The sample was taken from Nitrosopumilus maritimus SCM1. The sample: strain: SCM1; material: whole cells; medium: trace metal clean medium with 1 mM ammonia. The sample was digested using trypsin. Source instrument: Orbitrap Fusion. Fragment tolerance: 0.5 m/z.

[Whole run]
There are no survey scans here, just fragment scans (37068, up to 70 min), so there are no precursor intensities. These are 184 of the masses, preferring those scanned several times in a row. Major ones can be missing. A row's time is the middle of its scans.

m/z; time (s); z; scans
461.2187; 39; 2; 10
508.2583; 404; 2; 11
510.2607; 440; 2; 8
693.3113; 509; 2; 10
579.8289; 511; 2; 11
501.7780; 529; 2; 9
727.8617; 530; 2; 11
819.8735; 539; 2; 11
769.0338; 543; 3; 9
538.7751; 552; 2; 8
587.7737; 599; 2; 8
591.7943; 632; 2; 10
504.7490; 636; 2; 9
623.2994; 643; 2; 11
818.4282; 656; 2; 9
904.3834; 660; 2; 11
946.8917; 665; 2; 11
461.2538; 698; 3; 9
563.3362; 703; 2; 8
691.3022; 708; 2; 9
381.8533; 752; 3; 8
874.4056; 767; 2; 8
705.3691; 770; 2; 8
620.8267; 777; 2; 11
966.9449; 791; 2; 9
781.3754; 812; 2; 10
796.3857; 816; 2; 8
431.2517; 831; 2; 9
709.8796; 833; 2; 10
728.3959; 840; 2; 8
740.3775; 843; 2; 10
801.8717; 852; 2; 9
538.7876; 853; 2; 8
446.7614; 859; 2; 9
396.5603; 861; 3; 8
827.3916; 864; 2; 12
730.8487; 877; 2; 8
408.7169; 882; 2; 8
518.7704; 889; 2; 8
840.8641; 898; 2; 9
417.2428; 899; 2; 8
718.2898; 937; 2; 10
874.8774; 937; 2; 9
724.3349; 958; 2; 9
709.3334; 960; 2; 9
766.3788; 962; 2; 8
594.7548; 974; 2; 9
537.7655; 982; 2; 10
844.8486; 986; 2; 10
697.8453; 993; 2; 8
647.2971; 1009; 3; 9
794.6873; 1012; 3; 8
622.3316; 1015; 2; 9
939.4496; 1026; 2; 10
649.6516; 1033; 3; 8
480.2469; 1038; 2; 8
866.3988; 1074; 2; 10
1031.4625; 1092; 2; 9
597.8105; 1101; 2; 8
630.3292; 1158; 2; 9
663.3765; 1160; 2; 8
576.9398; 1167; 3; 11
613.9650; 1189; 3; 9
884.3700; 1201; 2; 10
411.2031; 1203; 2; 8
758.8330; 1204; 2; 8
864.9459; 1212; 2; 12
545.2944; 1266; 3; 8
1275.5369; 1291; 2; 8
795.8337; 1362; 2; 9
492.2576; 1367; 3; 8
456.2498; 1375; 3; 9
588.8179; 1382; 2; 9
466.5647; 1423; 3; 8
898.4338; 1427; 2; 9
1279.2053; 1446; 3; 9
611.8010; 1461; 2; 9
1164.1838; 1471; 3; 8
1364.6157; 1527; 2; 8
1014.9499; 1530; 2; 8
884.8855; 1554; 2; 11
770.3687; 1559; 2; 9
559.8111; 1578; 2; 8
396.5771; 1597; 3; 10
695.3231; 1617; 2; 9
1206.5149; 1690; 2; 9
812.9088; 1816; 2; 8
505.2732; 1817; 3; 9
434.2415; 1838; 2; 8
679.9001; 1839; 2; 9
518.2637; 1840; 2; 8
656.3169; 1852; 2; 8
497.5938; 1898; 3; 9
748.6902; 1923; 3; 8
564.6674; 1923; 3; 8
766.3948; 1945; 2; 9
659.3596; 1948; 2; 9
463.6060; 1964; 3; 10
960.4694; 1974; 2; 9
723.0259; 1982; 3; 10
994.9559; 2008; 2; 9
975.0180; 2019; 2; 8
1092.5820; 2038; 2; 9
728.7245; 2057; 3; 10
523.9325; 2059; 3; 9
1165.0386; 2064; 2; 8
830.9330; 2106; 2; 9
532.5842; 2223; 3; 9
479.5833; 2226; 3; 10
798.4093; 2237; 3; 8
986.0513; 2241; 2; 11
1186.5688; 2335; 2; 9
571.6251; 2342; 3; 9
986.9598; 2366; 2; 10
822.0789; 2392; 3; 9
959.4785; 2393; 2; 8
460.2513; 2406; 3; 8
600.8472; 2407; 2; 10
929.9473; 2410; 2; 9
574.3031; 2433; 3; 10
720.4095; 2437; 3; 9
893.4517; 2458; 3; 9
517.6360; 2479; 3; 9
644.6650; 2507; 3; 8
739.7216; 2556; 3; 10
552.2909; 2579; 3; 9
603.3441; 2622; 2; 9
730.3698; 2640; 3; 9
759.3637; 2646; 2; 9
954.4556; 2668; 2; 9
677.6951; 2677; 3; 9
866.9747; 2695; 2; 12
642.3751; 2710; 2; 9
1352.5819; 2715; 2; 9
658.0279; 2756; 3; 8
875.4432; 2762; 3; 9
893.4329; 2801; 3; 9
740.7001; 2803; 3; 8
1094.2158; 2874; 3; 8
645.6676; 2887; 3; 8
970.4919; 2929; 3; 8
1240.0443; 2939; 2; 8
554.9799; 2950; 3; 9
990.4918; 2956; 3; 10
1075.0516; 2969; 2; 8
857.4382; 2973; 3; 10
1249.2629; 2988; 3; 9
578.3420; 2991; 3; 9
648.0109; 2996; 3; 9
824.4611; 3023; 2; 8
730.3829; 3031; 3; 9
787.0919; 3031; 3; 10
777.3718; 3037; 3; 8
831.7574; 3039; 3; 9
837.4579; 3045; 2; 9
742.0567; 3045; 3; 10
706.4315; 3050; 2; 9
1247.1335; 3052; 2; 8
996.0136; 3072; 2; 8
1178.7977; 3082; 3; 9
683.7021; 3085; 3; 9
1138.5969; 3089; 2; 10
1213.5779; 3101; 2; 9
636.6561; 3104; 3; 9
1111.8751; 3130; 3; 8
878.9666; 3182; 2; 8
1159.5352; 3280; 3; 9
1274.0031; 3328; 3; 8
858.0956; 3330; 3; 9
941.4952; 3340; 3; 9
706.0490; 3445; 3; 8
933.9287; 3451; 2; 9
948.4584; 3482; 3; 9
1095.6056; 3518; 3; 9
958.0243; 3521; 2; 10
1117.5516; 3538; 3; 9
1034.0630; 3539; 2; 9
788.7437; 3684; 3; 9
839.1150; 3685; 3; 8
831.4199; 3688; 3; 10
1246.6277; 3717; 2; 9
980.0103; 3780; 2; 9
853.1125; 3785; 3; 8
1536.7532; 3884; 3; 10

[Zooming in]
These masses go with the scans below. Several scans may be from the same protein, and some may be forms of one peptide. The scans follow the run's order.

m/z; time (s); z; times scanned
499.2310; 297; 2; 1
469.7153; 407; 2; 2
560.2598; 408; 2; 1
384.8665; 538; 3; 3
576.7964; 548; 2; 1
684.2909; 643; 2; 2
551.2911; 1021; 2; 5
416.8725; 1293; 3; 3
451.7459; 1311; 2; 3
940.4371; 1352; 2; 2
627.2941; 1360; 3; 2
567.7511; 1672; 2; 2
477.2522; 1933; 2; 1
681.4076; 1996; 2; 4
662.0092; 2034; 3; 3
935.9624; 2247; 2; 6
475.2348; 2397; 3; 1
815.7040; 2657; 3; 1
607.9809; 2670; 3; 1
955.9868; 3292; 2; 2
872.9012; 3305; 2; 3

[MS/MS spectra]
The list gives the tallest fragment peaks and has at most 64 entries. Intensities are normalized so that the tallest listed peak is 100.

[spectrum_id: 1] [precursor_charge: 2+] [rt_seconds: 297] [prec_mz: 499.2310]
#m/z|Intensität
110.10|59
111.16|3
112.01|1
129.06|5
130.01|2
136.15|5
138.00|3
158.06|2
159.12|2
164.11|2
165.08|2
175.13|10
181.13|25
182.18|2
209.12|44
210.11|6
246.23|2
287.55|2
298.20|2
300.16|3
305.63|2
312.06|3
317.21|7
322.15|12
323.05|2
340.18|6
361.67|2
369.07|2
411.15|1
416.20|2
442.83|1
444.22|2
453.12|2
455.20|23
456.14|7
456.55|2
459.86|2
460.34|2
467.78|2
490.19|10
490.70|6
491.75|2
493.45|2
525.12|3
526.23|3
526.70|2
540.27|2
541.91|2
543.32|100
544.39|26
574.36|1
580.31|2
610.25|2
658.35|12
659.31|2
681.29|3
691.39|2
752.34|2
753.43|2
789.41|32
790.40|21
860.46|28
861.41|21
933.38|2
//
Call: HAMDPEAAR - 0.99
Protein: Radical SAM domain protein (Nmar_0115, A9A154)
Identified fragments: 158.06 y1-17 | 175.13 y1 | 181.13 a2 | 209.12 b2 | 246.23 y2 | 300.16 y3-17 | 317.21 y3 | 322.15 b3-18 | 340.18 b3 | 455.20 b4 | 456.14 b4 isotope | 490.19 parent-18^2+ | 526.23 y5-17 | 543.32 y5 | 544.39 y5 isotope | 658.35 y6 | 659.31 y6 isotope | 681.29 b6 | 752.34 b7 | 789.41 y7 | 790.40 y7 isotope | 860.46 y8

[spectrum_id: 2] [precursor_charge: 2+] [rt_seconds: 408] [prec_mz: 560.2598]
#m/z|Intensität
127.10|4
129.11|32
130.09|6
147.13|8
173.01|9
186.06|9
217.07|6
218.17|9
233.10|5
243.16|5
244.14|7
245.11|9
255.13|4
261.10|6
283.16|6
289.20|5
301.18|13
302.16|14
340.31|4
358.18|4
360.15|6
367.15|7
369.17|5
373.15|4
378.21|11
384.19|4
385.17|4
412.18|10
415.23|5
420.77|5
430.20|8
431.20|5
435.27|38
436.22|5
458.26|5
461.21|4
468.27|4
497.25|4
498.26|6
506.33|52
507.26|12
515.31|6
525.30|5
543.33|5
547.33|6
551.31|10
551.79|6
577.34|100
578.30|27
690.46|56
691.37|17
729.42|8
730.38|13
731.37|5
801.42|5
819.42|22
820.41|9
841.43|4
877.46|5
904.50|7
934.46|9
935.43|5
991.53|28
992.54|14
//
Call: GAGDELAAGC(cam)AK - 0.99
Protein: Radical SAM domain protein (Nmar_0115, A9A154)
Identified fragments: 129.11 b2 | 147.13 y1 | 186.06 b3 | 218.17 y2 | 283.16 b4-18 | 289.20 y6^2+ | 301.18 b4 | 360.15 y3-18 | 378.21 y3 | 412.18 b5-18 | 430.20 b5 | 435.27 y4 | 436.22 y4 isotope | 506.33 y5 | 507.26 y5 isotope | 515.31 a6 | 525.30 b6-18 | 543.33 b6 | 551.31 parent-18^2+ | 577.34 y6 | 578.30 y6 isotope | 690.46 y7 | 691.37 y7 isotope | 801.42 y8-18 | 819.42 y8 | 820.41 y8 isotope | 934.46 y9 | 935.43 y9 isotope | 991.53 y10 | 992.54 y10 isotope

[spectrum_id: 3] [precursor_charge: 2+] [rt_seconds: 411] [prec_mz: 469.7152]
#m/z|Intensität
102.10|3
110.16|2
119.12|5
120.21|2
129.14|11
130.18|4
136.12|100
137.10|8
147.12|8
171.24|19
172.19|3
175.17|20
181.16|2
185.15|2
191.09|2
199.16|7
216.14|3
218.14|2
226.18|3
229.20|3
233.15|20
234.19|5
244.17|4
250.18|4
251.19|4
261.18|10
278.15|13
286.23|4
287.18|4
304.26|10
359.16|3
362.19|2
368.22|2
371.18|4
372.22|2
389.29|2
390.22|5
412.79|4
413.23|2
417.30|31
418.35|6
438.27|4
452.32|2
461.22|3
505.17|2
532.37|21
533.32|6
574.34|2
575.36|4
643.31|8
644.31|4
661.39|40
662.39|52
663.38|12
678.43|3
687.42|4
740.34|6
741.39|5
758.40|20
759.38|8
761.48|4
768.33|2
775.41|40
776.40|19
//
Call: YNEDLER - 0.99
Protein: Radical SAM domain protein (Nmar_0115, A9A154)
Identified fragments: 175.17 y1 | 250.18 a2 | 261.18 b2-17 | 278.15 b2 | 286.23 y2-18 | 304.26 y2 | 389.29 b3-18 | 390.22 b3-17 | 417.30 y3 | 418.35 y3 isotope | 505.17 b4-17 | 532.37 y4 | 533.32 y4 isotope | 643.31 y5-18 | 661.39 y5 | 758.40 y6-17 | 759.38 y6-17 isotope | 775.41 y6 | 776.40 y6 isotope

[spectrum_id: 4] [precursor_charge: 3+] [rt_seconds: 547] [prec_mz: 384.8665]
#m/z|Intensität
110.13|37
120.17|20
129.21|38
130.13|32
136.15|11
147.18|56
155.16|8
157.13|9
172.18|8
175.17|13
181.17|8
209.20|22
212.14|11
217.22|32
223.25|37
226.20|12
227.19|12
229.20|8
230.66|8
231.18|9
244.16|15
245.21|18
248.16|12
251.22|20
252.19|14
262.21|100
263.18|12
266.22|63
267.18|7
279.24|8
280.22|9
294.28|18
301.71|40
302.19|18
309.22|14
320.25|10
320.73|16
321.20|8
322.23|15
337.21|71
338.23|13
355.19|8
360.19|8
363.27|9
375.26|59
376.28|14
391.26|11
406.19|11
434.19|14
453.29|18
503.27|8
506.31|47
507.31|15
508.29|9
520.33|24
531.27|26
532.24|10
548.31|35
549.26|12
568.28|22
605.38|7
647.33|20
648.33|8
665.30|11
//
Call: GAHAPNVMIDK - 0.99
Protein: Radical SAM domain protein (Nmar_0115, A9A154)
Identified fragments: 110.13 Imm-H | 129.21 b2 | 147.18 y1 | 244.16 y2-18 | 245.21 y2-17 | 248.16 b3-18 | 262.21 y2 | 266.22 b3 | 309.22 a4 | 337.21 b4 | 360.19 y6^2+ | 375.26 y3 | 376.28 y3 isotope | 434.19 b5 | 506.31 y4 | 507.31 y4 isotope | 548.31 b6 or y10^2+ | 605.38 y5 | 647.33 b7 | 648.33 b7 isotope

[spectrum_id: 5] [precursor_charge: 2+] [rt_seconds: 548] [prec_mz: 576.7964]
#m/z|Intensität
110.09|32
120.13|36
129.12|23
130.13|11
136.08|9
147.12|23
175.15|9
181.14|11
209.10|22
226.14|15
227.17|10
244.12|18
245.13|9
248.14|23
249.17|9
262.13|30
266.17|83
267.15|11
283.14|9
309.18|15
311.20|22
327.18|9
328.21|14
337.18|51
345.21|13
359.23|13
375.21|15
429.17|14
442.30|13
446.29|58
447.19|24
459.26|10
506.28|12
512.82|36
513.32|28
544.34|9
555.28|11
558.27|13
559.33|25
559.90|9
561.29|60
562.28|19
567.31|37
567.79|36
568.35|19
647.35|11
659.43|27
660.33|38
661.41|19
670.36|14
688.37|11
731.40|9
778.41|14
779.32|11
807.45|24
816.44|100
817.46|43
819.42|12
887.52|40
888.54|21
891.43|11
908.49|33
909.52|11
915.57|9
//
Same neutral mass as scan 4, in a different charge state and at about the same time. Shared peaks include that scan's b2, b3, b4, b7, y1, y2, y3 and y4.
Call: GAHAPNVMIDK - 0.99
Protein: Radical SAM domain protein (Nmar_0115, A9A154)
Identified fragments: 110.09 Imm-H | 129.12 b2 | 147.12 y1 | 244.12 y2-18 | 248.14 b3-18 | 262.13 y2 | 266.17 b3 | 309.18 a4 | 337.18 b4 | 375.21 y3 | 446.29 b9^2+ | 506.28 y4 | 512.82 y9^2+ | 567.31 parent-18^2+ | 647.35 b7 | 778.41 b8 | 816.44 y7 | 817.46 y7 isotope | 887.52 y8 | 888.54 y8 isotope | 891.43 b9

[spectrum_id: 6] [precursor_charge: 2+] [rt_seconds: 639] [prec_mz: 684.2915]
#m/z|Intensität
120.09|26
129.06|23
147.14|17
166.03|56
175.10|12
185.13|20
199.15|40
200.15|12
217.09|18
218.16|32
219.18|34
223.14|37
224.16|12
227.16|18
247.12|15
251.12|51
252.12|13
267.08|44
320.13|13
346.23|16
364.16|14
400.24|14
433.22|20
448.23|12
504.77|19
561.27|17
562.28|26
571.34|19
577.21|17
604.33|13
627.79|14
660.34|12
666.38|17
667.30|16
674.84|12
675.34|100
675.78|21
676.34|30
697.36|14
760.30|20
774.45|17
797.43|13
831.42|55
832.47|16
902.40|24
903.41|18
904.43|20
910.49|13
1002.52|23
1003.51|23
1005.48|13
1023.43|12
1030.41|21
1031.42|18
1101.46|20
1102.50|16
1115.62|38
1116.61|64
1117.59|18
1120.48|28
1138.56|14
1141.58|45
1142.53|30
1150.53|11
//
Call: SEMFHQAAQATM(ox) - 0.99
Protein: Radical SAM domain protein (Nmar_0115, A9A154)
Identified fragments: 120.09 Imm-F | 166.03 y1 | 199.15 b2-18 | 217.09 b2 | 267.08 y2 | 320.13 a3 or y3-18 | 604.33 a5 | 675.34 parent-18^2+ | 760.30 b6 | 831.42 b7 | 832.47 b7 isotope | 902.40 b8 | 1030.41 b9 | 1031.42 b9 isotope | 1101.46 b10 | 1102.50 b10 isotope

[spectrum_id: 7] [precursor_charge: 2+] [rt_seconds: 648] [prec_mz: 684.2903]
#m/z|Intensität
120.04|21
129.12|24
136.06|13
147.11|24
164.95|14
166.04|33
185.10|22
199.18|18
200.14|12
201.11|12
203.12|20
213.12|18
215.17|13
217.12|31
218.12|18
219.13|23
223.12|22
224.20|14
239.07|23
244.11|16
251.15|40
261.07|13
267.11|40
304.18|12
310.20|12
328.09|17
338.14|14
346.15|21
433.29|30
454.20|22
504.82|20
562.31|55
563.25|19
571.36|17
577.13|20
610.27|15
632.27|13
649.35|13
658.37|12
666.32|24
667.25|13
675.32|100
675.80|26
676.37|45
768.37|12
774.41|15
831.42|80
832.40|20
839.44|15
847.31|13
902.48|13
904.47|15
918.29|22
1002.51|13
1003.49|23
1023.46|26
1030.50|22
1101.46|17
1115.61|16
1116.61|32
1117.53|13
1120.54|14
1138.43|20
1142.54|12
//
Same precursor as scan 6 and at about the same time. Recurring here: that scan's b2, b7, b8, b9, b10, y1 and y2.
Call: SEMFHQAAQATM(ox) - 0.98
Protein: Radical SAM domain protein (Nmar_0115, A9A154)
Identified fragments: 120.04 Imm-F | 166.04 y1 | 199.18 b2-18 | 217.12 b2 | 267.11 y2 | 338.14 y3 | 632.27 b5 | 675.32 parent-18^2+ | 831.42 b7 | 832.40 b7 isotope | 902.48 b8 | 1002.51 y9-18 or a9 | 1003.49 y9-17 | 1030.50 b9 | 1101.46 b10

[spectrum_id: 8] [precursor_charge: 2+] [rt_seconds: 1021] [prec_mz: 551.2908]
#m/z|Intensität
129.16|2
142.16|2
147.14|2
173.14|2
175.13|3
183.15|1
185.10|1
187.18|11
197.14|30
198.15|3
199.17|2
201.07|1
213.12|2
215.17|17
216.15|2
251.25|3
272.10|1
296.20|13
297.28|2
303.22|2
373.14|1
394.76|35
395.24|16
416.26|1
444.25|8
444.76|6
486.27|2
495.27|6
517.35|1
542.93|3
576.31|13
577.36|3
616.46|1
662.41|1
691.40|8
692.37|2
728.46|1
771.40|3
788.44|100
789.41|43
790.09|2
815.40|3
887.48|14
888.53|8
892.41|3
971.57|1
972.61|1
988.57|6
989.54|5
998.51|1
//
Call: ITVPDC(cam)IQR - 0.99
Protein: Radical SAM domain protein (Nmar_0115, A9A154)
Identified fragments: 175.13 y1 | 187.18 a2 | 197.14 b2-18 | 215.17 b2 | 296.20 b3-18 | 303.22 y2 | 394.76 y6^2+ | 416.26 y3 | 444.25 y7^2+ | 576.31 y4 | 577.36 y4 isotope | 691.40 y5 | 692.37 y5 isotope | 788.44 y6 | 789.41 y6 isotope | 887.48 y7 | 888.53 y7 isotope | 988.57 y8 | 989.54 y8 isotope

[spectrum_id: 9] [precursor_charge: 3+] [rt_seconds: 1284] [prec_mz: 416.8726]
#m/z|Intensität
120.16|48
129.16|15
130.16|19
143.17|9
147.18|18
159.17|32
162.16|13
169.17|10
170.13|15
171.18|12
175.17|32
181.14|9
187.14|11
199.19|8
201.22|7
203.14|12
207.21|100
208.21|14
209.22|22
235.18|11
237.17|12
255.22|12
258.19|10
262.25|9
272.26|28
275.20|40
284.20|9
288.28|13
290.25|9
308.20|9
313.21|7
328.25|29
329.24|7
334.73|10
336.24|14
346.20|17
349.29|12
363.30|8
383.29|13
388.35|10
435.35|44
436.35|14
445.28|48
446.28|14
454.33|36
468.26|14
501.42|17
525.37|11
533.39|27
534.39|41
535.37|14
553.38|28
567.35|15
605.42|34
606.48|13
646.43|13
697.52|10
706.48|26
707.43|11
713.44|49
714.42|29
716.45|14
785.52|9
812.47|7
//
Call: SFDSVGSWHVK - 0.99
Protein: Radical SAM domain protein (Nmar_0115, A9A154)
Identified fragments: 120.16 Imm-F | 147.18 y1 | 159.17 Imm-W | 207.21 a2 | 235.18 b2 | 383.29 y3 | 713.44 y6 | 714.42 y6 isotope | 812.47 y7

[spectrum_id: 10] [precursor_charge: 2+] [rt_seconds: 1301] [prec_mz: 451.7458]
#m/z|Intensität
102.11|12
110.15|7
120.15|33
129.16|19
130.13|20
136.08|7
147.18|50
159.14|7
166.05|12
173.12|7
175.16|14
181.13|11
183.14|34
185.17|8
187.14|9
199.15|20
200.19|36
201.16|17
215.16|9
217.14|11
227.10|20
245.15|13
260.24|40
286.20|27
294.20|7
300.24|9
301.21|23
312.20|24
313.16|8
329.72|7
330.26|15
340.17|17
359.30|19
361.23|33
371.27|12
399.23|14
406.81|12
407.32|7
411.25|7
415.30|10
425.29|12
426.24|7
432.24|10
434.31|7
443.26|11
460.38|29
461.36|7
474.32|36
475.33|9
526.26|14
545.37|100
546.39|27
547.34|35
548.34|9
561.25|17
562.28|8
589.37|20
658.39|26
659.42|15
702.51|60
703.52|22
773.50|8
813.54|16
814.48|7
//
Call: EDIADVIK - 0.99
Protein: Radical SAM domain protein (Nmar_0115, A9A154)
Identified fragments: 102.11 a1 | 129.16 y1-18 | 130.13 y1-17 | 147.18 y1 | 217.14 a2 | 227.10 b2-18 | 245.15 b2 | 260.24 y2 | 329.72 y6^2+ | 340.17 b3-18 | 359.30 y3 | 411.25 b4-18 | 474.32 y4 | 475.33 y4 isotope | 526.26 b5-18 | 545.37 y5 | 546.39 y5 isotope | 658.39 y6 | 659.42 y6 isotope | 773.50 y7

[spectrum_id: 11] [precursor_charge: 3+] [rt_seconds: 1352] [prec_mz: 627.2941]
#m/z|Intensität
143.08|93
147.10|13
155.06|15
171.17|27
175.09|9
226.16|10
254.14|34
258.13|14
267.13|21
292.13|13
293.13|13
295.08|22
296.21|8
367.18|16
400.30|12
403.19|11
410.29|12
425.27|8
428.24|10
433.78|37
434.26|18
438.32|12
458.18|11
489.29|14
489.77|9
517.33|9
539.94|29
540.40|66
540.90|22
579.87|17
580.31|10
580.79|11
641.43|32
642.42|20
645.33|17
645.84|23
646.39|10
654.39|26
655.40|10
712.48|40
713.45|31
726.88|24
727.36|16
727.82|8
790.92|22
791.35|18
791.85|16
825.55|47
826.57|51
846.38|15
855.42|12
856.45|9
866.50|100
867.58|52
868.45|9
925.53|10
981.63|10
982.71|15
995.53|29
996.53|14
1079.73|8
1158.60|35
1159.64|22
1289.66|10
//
Call: GLEGAYMYEPDHTQIR - 0.99
Protein: Radical SAM domain protein (Nmar_0115, A9A154)
Identified fragments: 143.08 a2 | 171.17 b2 | 175.09 y1 | 400.30 a5 | 410.29 b5-18 | 428.24 b5 | 433.78 y7^2+ | 517.33 y4 | 579.87 y9^2+ | 645.33 y10^2+ | 654.39 y5 | 655.40 y5 isotope | 726.88 y11^2+ | 790.92 y13^2+ | 855.42 y14^2+ | 866.50 y7 | 867.58 y7 isotope | 995.53 y8 | 996.53 y8 isotope | 1158.60 y9 | 1159.64 y9 isotope | 1289.66 y10

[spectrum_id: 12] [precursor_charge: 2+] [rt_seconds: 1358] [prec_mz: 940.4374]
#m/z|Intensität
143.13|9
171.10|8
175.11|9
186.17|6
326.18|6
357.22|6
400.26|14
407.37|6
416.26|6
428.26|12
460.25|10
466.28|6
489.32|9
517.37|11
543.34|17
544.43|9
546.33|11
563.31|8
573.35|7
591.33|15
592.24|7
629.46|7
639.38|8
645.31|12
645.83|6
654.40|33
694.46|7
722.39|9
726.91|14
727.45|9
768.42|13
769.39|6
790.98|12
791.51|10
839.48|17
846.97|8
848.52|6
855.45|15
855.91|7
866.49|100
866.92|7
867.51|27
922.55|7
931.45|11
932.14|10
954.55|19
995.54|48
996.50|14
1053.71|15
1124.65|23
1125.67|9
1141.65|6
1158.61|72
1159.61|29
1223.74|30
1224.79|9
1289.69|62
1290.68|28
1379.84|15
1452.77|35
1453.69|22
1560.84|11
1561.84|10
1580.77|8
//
Same neutral mass as scan 11, at another charge and at about the same time. Shared peaks include that scan's y7, y8, y9, y10, y10^2+, y11^2+, y13^2+ and y14^2+.
Call: GLEGAYMYEPDHTQIR - 0.99
Protein: Radical SAM domain protein (Nmar_0115, A9A154)
Identified fragments: 143.13 a2 | 171.10 b2 | 175.11 y1 | 357.22 b4 | 400.26 a5 | 416.26 y3 | 428.26 b5 | 489.32 y8-18^2+ | 517.37 y4 | 563.31 a6 | 573.35 b6-18 | 591.33 b6 | 592.24 b6 isotope | 645.31 y10^2+ | 654.40 y5 | 694.46 a7 | 722.39 b7 | 726.91 y11^2+ | 769.39 y6 | 790.98 y13^2+ | 848.52 y7-18 | 855.45 y14^2+ | 866.49 y7 | 931.45 parent-18^2+ | 995.54 y8 | 1141.65 y9-17 | 1158.61 y9 | 1159.61 y9 isotope | 1289.69 y10 | 1290.68 y10 isotope | 1452.77 y11 | 1453.69 y11 isotope | 1580.77 y13

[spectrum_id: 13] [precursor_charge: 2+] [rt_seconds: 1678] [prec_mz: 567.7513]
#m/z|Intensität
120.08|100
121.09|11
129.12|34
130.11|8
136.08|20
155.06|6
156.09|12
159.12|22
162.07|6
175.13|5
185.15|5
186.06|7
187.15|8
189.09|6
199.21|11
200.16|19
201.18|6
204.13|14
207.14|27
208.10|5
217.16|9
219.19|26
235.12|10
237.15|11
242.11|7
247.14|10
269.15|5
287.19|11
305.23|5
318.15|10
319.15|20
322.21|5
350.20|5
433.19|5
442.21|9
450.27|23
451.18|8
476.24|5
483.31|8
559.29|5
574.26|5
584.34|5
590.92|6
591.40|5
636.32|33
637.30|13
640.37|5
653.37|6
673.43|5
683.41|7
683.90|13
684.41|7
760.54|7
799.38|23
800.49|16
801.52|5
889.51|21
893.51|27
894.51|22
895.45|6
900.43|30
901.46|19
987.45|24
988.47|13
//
Call: FSTYWMDGK - 0.99
Protein: Radical SAM domain protein (Nmar_0115, A9A154)
Identified fragments: 129.12 y1-18 | 136.08 Imm-Y | 159.12 Imm-W | 186.06 y2-18 | 187.15 y2-17 | 204.13 y2 | 207.14 a2 | 217.16 b2-18 | 235.12 b2 | 318.15 b3-18 | 319.15 y3 | 433.19 y4-17 | 450.27 y4 | 451.18 y4 isotope | 636.32 y5 | 637.30 y5 isotope | 799.38 y6 | 900.43 y7 | 901.46 y7 isotope | 987.45 y8

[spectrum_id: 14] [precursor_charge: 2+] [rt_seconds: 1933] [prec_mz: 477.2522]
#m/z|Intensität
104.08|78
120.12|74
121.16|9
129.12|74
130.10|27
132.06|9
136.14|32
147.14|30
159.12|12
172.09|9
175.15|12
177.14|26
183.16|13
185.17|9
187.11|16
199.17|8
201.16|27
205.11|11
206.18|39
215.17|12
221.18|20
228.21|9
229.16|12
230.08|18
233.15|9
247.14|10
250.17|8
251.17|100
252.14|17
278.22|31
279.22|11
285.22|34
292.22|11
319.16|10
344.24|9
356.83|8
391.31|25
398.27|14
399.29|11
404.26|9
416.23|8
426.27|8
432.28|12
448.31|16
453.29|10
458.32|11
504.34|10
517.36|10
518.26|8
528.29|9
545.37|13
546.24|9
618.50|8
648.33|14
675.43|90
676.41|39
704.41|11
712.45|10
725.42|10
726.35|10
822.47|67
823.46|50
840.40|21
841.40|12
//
Call: MFGNILMK - 0.99
Protein: Radical SAM domain protein (Nmar_0115, A9A154)
Identified fragments: 120.12 Imm-F | 129.12 y1-18 | 147.14 y1 | 251.17 a2 | 278.22 y2 | 391.31 y3 | 432.28 b4-18 | 504.34 y4 | 545.37 b5-18 | 618.50 y5 | 675.43 y6 | 822.47 y7

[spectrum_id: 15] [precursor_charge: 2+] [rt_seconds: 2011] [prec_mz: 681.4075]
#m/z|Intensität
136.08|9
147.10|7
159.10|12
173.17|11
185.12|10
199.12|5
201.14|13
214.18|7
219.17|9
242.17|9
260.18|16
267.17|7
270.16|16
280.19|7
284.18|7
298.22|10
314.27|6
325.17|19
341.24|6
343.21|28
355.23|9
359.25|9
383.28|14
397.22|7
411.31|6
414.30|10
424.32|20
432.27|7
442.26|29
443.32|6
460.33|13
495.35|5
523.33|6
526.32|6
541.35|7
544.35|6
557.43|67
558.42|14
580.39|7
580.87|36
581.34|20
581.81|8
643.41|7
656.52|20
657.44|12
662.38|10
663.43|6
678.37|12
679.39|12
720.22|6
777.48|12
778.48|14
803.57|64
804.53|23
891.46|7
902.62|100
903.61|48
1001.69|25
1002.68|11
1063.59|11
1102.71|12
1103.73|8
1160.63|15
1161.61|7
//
Call: TGTTVVFVPTVIK - 0.99
Protein: Radical SAM domain protein (Nmar_0115, A9A154)
Identified fragments: 147.10 y1 | 159.10 b2 | 242.17 b3-18 | 260.18 b3 or y2 | 341.24 y3-18 | 343.21 b4-18 | 359.25 y3 | 432.27 a5 | 442.26 b5-18 | 460.33 b5 or y4 | 541.35 b6-18 | 557.43 y5 | 558.42 y5 isotope | 656.52 y6 | 777.48 a8 | 803.57 y7 | 804.53 y7 isotope | 902.62 y8 | 903.61 y8 isotope | 1001.69 y9 | 1002.68 y9 isotope | 1102.71 y10 or b11

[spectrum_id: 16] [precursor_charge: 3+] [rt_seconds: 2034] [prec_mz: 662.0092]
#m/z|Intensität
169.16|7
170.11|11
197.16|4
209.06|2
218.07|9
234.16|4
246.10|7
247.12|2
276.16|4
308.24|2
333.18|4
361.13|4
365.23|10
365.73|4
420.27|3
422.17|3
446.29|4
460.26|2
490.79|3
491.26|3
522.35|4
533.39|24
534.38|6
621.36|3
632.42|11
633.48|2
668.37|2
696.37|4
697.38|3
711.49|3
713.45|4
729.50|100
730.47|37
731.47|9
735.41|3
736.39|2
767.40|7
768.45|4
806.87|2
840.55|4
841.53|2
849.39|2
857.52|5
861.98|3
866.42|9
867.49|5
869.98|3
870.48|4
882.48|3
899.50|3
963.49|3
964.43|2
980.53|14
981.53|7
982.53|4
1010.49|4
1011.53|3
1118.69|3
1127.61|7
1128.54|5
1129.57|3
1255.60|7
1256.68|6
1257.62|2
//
Call: NMDVVHAVNFQPVSLTGR - 0.99
Protein: Radical SAM domain protein (Nmar_0115, A9A154)
Identified fragments: 218.07 a2 | 246.10 b2 | 361.13 b3 | 365.23 y7^2+ | 446.29 y4 | 460.26 b4 | 490.79 b9^2+ | 533.39 y5 | 534.38 y5 isotope | 632.42 y6 | 633.48 y6 isotope | 696.37 b6 | 711.49 y7-18 | 713.45 y13^2+ | 729.50 y7 | 730.47 y7 isotope | 767.40 b7 | 768.45 b7 isotope | 840.55 y8-17 | 841.53 y8-17 isotope | 849.39 b8-17 | 857.52 y8 | 866.42 b8 | 867.49 b8 isotope | 869.98 y16^2+ | 963.49 b9-17 | 964.43 b9-17 isotope | 980.53 b9 | 981.53 b9 isotope | 1118.69 y10 | 1127.61 b10 | 1128.54 b10 isotope | 1255.60 b11 | 1256.68 b11 isotope

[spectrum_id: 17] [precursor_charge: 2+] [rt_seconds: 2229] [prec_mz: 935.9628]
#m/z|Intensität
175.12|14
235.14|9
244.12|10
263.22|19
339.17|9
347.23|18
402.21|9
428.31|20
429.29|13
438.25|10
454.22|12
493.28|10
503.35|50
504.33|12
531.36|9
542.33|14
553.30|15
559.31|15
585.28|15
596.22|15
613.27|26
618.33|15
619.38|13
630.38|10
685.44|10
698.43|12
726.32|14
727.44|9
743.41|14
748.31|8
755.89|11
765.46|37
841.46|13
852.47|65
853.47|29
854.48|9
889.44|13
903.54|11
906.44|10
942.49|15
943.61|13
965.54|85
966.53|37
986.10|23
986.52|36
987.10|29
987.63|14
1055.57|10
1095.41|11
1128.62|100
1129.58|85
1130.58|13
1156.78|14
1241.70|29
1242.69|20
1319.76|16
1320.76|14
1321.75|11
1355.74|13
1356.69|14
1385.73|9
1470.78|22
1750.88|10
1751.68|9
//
Call: LAGC(cam)NNLYLSFDGVTAR - 0.99
Protein: Radical SAM domain protein (Nmar_0115, A9A154)
Identified fragments: 175.12 y1 | 347.23 y3 | 402.21 b4 | 428.31 y4-18 | 503.35 y5 | 504.33 y5 isotope | 613.27 b6-17 | 618.33 y6 | 630.38 b6 | 726.32 b7-17 | 727.44 b7-17 isotope | 743.41 b7 | 748.31 y7-17 | 765.46 y7 | 852.47 y8 | 853.47 y8 isotope | 889.44 b8-17 | 906.44 b8 | 965.54 y9 | 966.53 y9 isotope | 1128.62 y10 | 1129.58 y10 isotope | 1241.70 y11 | 1242.69 y11 isotope | 1355.74 y12

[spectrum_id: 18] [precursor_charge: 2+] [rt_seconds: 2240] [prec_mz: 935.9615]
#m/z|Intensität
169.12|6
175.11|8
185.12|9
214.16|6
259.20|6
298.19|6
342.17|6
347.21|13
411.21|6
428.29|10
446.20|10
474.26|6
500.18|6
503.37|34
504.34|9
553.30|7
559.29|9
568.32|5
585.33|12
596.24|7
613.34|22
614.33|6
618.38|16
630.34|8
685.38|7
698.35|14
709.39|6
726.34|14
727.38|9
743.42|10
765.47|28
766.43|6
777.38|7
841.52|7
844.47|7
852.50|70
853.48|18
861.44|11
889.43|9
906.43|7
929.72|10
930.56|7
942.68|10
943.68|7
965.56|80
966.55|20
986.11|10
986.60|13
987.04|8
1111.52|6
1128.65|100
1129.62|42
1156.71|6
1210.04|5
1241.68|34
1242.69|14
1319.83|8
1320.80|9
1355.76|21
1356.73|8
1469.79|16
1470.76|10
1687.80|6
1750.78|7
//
The same precursor as scan 17 and at about the same time. Shared peaks include scan 17's y5, y6, y7, y8, y9, y10, y11 and y12.
Call: LAGC(cam)NNLYLSFDGVTAR - 0.99
Protein: Radical SAM domain protein (Nmar_0115, A9A154)
Identified fragments: 175.11 y1 | 185.12 b2 | 214.16 a3 | 347.21 y3 | 428.29 y4-18 | 446.20 y4 | 503.37 y5 | 504.34 y5 isotope | 613.34 b6-17 | 614.33 b6-17 isotope | 618.38 y6 | 630.34 b6 | 726.34 b7-17 | 743.42 b7 | 765.47 y7 | 766.43 y7 isotope | 852.50 y8 | 853.48 y8 isotope | 889.43 b8-17 | 906.43 b8 | 965.56 y9 | 966.55 y9 isotope | 1111.52 y10-17 | 1128.65 y10 | 1129.62 y10 isotope | 1241.68 y11 | 1242.69 y11 isotope | 1355.76 y12 | 1356.73 y12 isotope | 1469.79 y13 | 1470.76 y13 isotope

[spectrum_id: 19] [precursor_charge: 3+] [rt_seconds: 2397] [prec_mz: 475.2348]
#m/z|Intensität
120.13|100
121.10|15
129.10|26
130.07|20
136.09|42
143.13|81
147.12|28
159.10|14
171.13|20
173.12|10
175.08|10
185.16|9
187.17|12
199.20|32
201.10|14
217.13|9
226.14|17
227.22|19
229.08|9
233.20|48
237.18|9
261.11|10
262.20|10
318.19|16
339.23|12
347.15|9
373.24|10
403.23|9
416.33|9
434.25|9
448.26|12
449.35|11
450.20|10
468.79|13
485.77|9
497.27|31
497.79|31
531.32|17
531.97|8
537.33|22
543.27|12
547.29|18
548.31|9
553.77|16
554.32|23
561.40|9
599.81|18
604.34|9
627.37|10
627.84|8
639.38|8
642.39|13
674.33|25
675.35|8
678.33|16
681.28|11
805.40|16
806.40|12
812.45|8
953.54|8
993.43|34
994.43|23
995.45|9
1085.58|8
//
Call: GLFLGMMHFQDK - 0.99
Protein: Radical SAM domain protein (Nmar_0115, A9A154)
Identified fragments: 120.13 Imm-F | 129.10 y1-18 | 143.13 a2 | 147.12 y1 | 171.13 b2 | 262.20 y2 | 318.19 b3 | 403.23 y6^2+ | 468.79 y7^2+ | 497.27 y8^2+ | 537.33 y4 | 553.77 y9^2+ | 627.37 y10^2+ | 639.38 b11^2+ | 674.33 y5 | 675.35 y5 isotope | 805.40 y6 | 993.43 y8 | 994.43 y8 isotope

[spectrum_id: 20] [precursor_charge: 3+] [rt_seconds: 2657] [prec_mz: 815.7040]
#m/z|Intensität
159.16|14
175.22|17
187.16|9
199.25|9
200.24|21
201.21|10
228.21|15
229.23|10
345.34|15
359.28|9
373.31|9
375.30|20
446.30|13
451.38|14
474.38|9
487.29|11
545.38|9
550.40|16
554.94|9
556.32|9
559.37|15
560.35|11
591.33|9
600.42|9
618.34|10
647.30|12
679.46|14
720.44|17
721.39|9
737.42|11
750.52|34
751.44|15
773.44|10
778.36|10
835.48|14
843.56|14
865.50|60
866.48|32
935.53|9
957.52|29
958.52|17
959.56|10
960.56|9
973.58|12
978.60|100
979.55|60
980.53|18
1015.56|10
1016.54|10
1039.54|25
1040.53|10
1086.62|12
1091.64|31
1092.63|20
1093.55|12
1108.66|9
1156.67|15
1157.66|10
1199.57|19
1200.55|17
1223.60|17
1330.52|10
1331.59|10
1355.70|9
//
Call: FTQSIC(cam)PDC(cam)NMILDAEVFER - 0.99
Protein: Radical SAM domain protein (Nmar_0115, A9A154)
Identified fragments: 175.22 y1 | 359.28 b3-18 | 446.30 b4-18 | 451.38 y3 | 550.40 y4 | 559.37 b5-18 | 679.46 y5 | 720.44 b6-17 | 721.39 b6-17 isotope | 737.42 b6 | 750.52 y6 | 751.44 y6 isotope | 865.50 y7 | 866.48 y7 isotope | 978.60 y8 | 979.55 y8 isotope | 1091.64 y9 | 1092.63 y9 isotope | 1223.60 b10

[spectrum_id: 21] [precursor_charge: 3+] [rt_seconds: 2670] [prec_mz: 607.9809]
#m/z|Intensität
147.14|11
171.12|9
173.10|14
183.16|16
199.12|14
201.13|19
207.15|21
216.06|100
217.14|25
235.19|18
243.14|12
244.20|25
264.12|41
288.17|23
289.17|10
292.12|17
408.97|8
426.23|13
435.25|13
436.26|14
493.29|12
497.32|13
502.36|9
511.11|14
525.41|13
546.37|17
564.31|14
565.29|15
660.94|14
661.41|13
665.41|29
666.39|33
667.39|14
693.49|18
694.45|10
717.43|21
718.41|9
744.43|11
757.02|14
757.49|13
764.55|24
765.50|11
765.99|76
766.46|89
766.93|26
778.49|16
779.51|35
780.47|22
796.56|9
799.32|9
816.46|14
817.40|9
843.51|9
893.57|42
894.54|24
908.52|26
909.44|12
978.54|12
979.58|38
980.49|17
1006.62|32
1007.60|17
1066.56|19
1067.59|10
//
Call: C(cam)MPLTNVIEAFSSKPK - 0.99
Protein: Radical SAM domain protein (Nmar_0115, A9A154)
Identified fragments: 147.14 y1 | 244.20 y2 | 264.12 a2 | 292.12 b2 | 502.36 b4 | 546.37 y5 | 565.29 b10^2+ | 660.94 y12^2+ | 693.49 y6 | 694.45 y6 isotope | 717.43 b6 | 718.41 b6 isotope | 764.55 y7 | 765.50 y7 isotope | 765.99 y14^2+ | 816.46 b7 | 817.40 b7 isotope | 893.57 y8 | 894.54 y8 isotope | 1006.62 y9 | 1007.60 y9 isotope

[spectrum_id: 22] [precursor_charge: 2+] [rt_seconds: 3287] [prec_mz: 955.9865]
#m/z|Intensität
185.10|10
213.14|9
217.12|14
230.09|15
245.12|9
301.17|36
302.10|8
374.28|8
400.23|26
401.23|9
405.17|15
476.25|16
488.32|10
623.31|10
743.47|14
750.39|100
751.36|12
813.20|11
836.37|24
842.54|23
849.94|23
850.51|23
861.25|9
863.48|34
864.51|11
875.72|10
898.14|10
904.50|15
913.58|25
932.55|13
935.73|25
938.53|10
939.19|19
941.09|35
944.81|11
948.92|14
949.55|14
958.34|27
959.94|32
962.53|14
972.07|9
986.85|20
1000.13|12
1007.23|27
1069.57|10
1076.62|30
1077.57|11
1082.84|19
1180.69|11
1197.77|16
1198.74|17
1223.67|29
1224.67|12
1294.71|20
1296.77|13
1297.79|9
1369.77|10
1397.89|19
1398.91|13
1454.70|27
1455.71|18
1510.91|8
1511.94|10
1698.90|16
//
Call: IVPFC(cam)AFNVIPEWYR - 0.99
Protein: Radical SAM domain protein (Nmar_0115, A9A154)
Identified fragments: 213.14 b2 | 750.39 y5 | 751.36 y5 isotope | 849.94 y13^2+ | 863.48 y6 | 864.51 y6 isotope | 932.55 b8-17 | 949.55 b8 | 962.53 y7 | 1076.62 y8 | 1077.57 y8 isotope | 1223.67 y9 | 1224.67 y9 isotope | 1294.71 y10 | 1369.77 b12-18 | 1454.70 y11 | 1455.71 y11 isotope | 1698.90 y13

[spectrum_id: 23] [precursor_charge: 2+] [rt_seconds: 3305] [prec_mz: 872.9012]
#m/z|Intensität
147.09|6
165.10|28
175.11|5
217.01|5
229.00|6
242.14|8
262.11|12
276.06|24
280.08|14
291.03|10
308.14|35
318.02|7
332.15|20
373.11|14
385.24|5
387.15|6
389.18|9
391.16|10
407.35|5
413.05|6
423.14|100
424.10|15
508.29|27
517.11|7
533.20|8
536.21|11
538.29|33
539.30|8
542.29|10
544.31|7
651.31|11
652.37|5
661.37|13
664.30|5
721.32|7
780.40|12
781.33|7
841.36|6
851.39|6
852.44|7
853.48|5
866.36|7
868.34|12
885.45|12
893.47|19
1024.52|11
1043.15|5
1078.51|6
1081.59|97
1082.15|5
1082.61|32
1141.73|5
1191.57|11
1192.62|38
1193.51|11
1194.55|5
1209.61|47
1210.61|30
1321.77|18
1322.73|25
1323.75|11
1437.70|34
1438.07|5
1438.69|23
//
Call: FC(cam)DIQGMLELFEDK - 0.99
Protein: Radical SAM domain protein (Nmar_0115, A9A154)
Identified fragments: 147.09 y1 | 262.11 y2 | 280.08 a2 | 308.14 b2 | 373.11 y3-18 | 391.16 y3 | 423.14 b3 | 424.10 b3 isotope | 508.29 a4 | 536.21 b4 | 538.29 y4 | 539.30 y4 isotope | 651.31 y5 | 652.37 y5 isotope | 664.30 b5 | 721.32 b6 | 780.40 y6 | 781.33 y6 isotope | 852.44 b7 | 893.47 y7 | 1024.52 y8 | 1081.59 y9 | 1191.57 y10-18 | 1192.62 y10-17 | 1193.51 y10-17 isotope | 1209.61 y10 | 1210.61 y10 isotope | 1322.73 y11 | 1323.75 y11 isotope | 1437.70 y12

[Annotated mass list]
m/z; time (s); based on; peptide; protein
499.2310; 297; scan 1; HAMDPEAAR; Radical SAM domain protein (A9A154)
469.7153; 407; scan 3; YNEDLER; Radical SAM domain protein (A9A154)
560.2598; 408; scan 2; GAGDELAAGC(cam)AK; Radical SAM domain protein (A9A154)
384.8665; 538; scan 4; GAHAPNVMIDK; Radical SAM domain protein (A9A154)
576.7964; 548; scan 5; GAHAPNVMIDK; Radical SAM domain protein (A9A154)
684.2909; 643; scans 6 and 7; SEMFHQAAQATM(ox); Radical SAM domain protein (A9A154)
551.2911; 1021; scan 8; ITVPDC(cam)IQR; Radical SAM domain protein (A9A154)
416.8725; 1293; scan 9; SFDSVGSWHVK; Radical SAM domain protein (A9A154)
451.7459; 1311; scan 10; EDIADVIK; Radical SAM domain protein (A9A154)
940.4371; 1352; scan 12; GLEGAYMYEPDHTQIR; Radical SAM domain protein (A9A154)
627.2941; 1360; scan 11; GLEGAYMYEPDHTQIR; Radical SAM domain protein (A9A154)
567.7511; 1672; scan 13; FSTYWMDGK; Radical SAM domain protein (A9A154)
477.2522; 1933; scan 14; MFGNILMK; Radical SAM domain protein (A9A154)
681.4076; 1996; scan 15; TGTTVVFVPTVIK; Radical SAM domain protein (A9A154)
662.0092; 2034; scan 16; NMDVVHAVNFQPVSLTGR; Radical SAM domain protein (A9A154)
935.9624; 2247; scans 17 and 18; LAGC(cam)NNLYLSFDGVTAR; Radical SAM domain protein (A9A154)
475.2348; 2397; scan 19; GLFLGMMHFQDK; Radical SAM domain protein (A9A154)
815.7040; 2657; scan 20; FTQSIC(cam)PDC(cam)NMILDAEVFER; Radical SAM domain protein (A9A154)
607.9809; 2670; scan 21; C(cam)MPLTNVIEAFSSKPK; Radical SAM domain protein (A9A154)
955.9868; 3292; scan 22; IVPFC(cam)AFNVIPEWYR; Radical SAM domain protein (A9A154)
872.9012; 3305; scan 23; FC(cam)DIQGMLELFEDK; Radical SAM domain protein (A9A154)

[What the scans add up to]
- Scans 1, 2, 3, 4, 5, 6, 7, 8, 9, 10, 11, 12, 13, 14, 15, 16, 17, 18, 19, 20, 21, 22 and 23: 19 peptides of Radical SAM domain protein (Nmar_0115, A9A154). These scans cover residues 27-46, 76-95, 137-152, 180-187, 206-214, 218-234, 253-265, 282-299, 310-318, 338-353, 383-396, 435-442, 444-473, 488-502 and 536-559 of its 559 residues.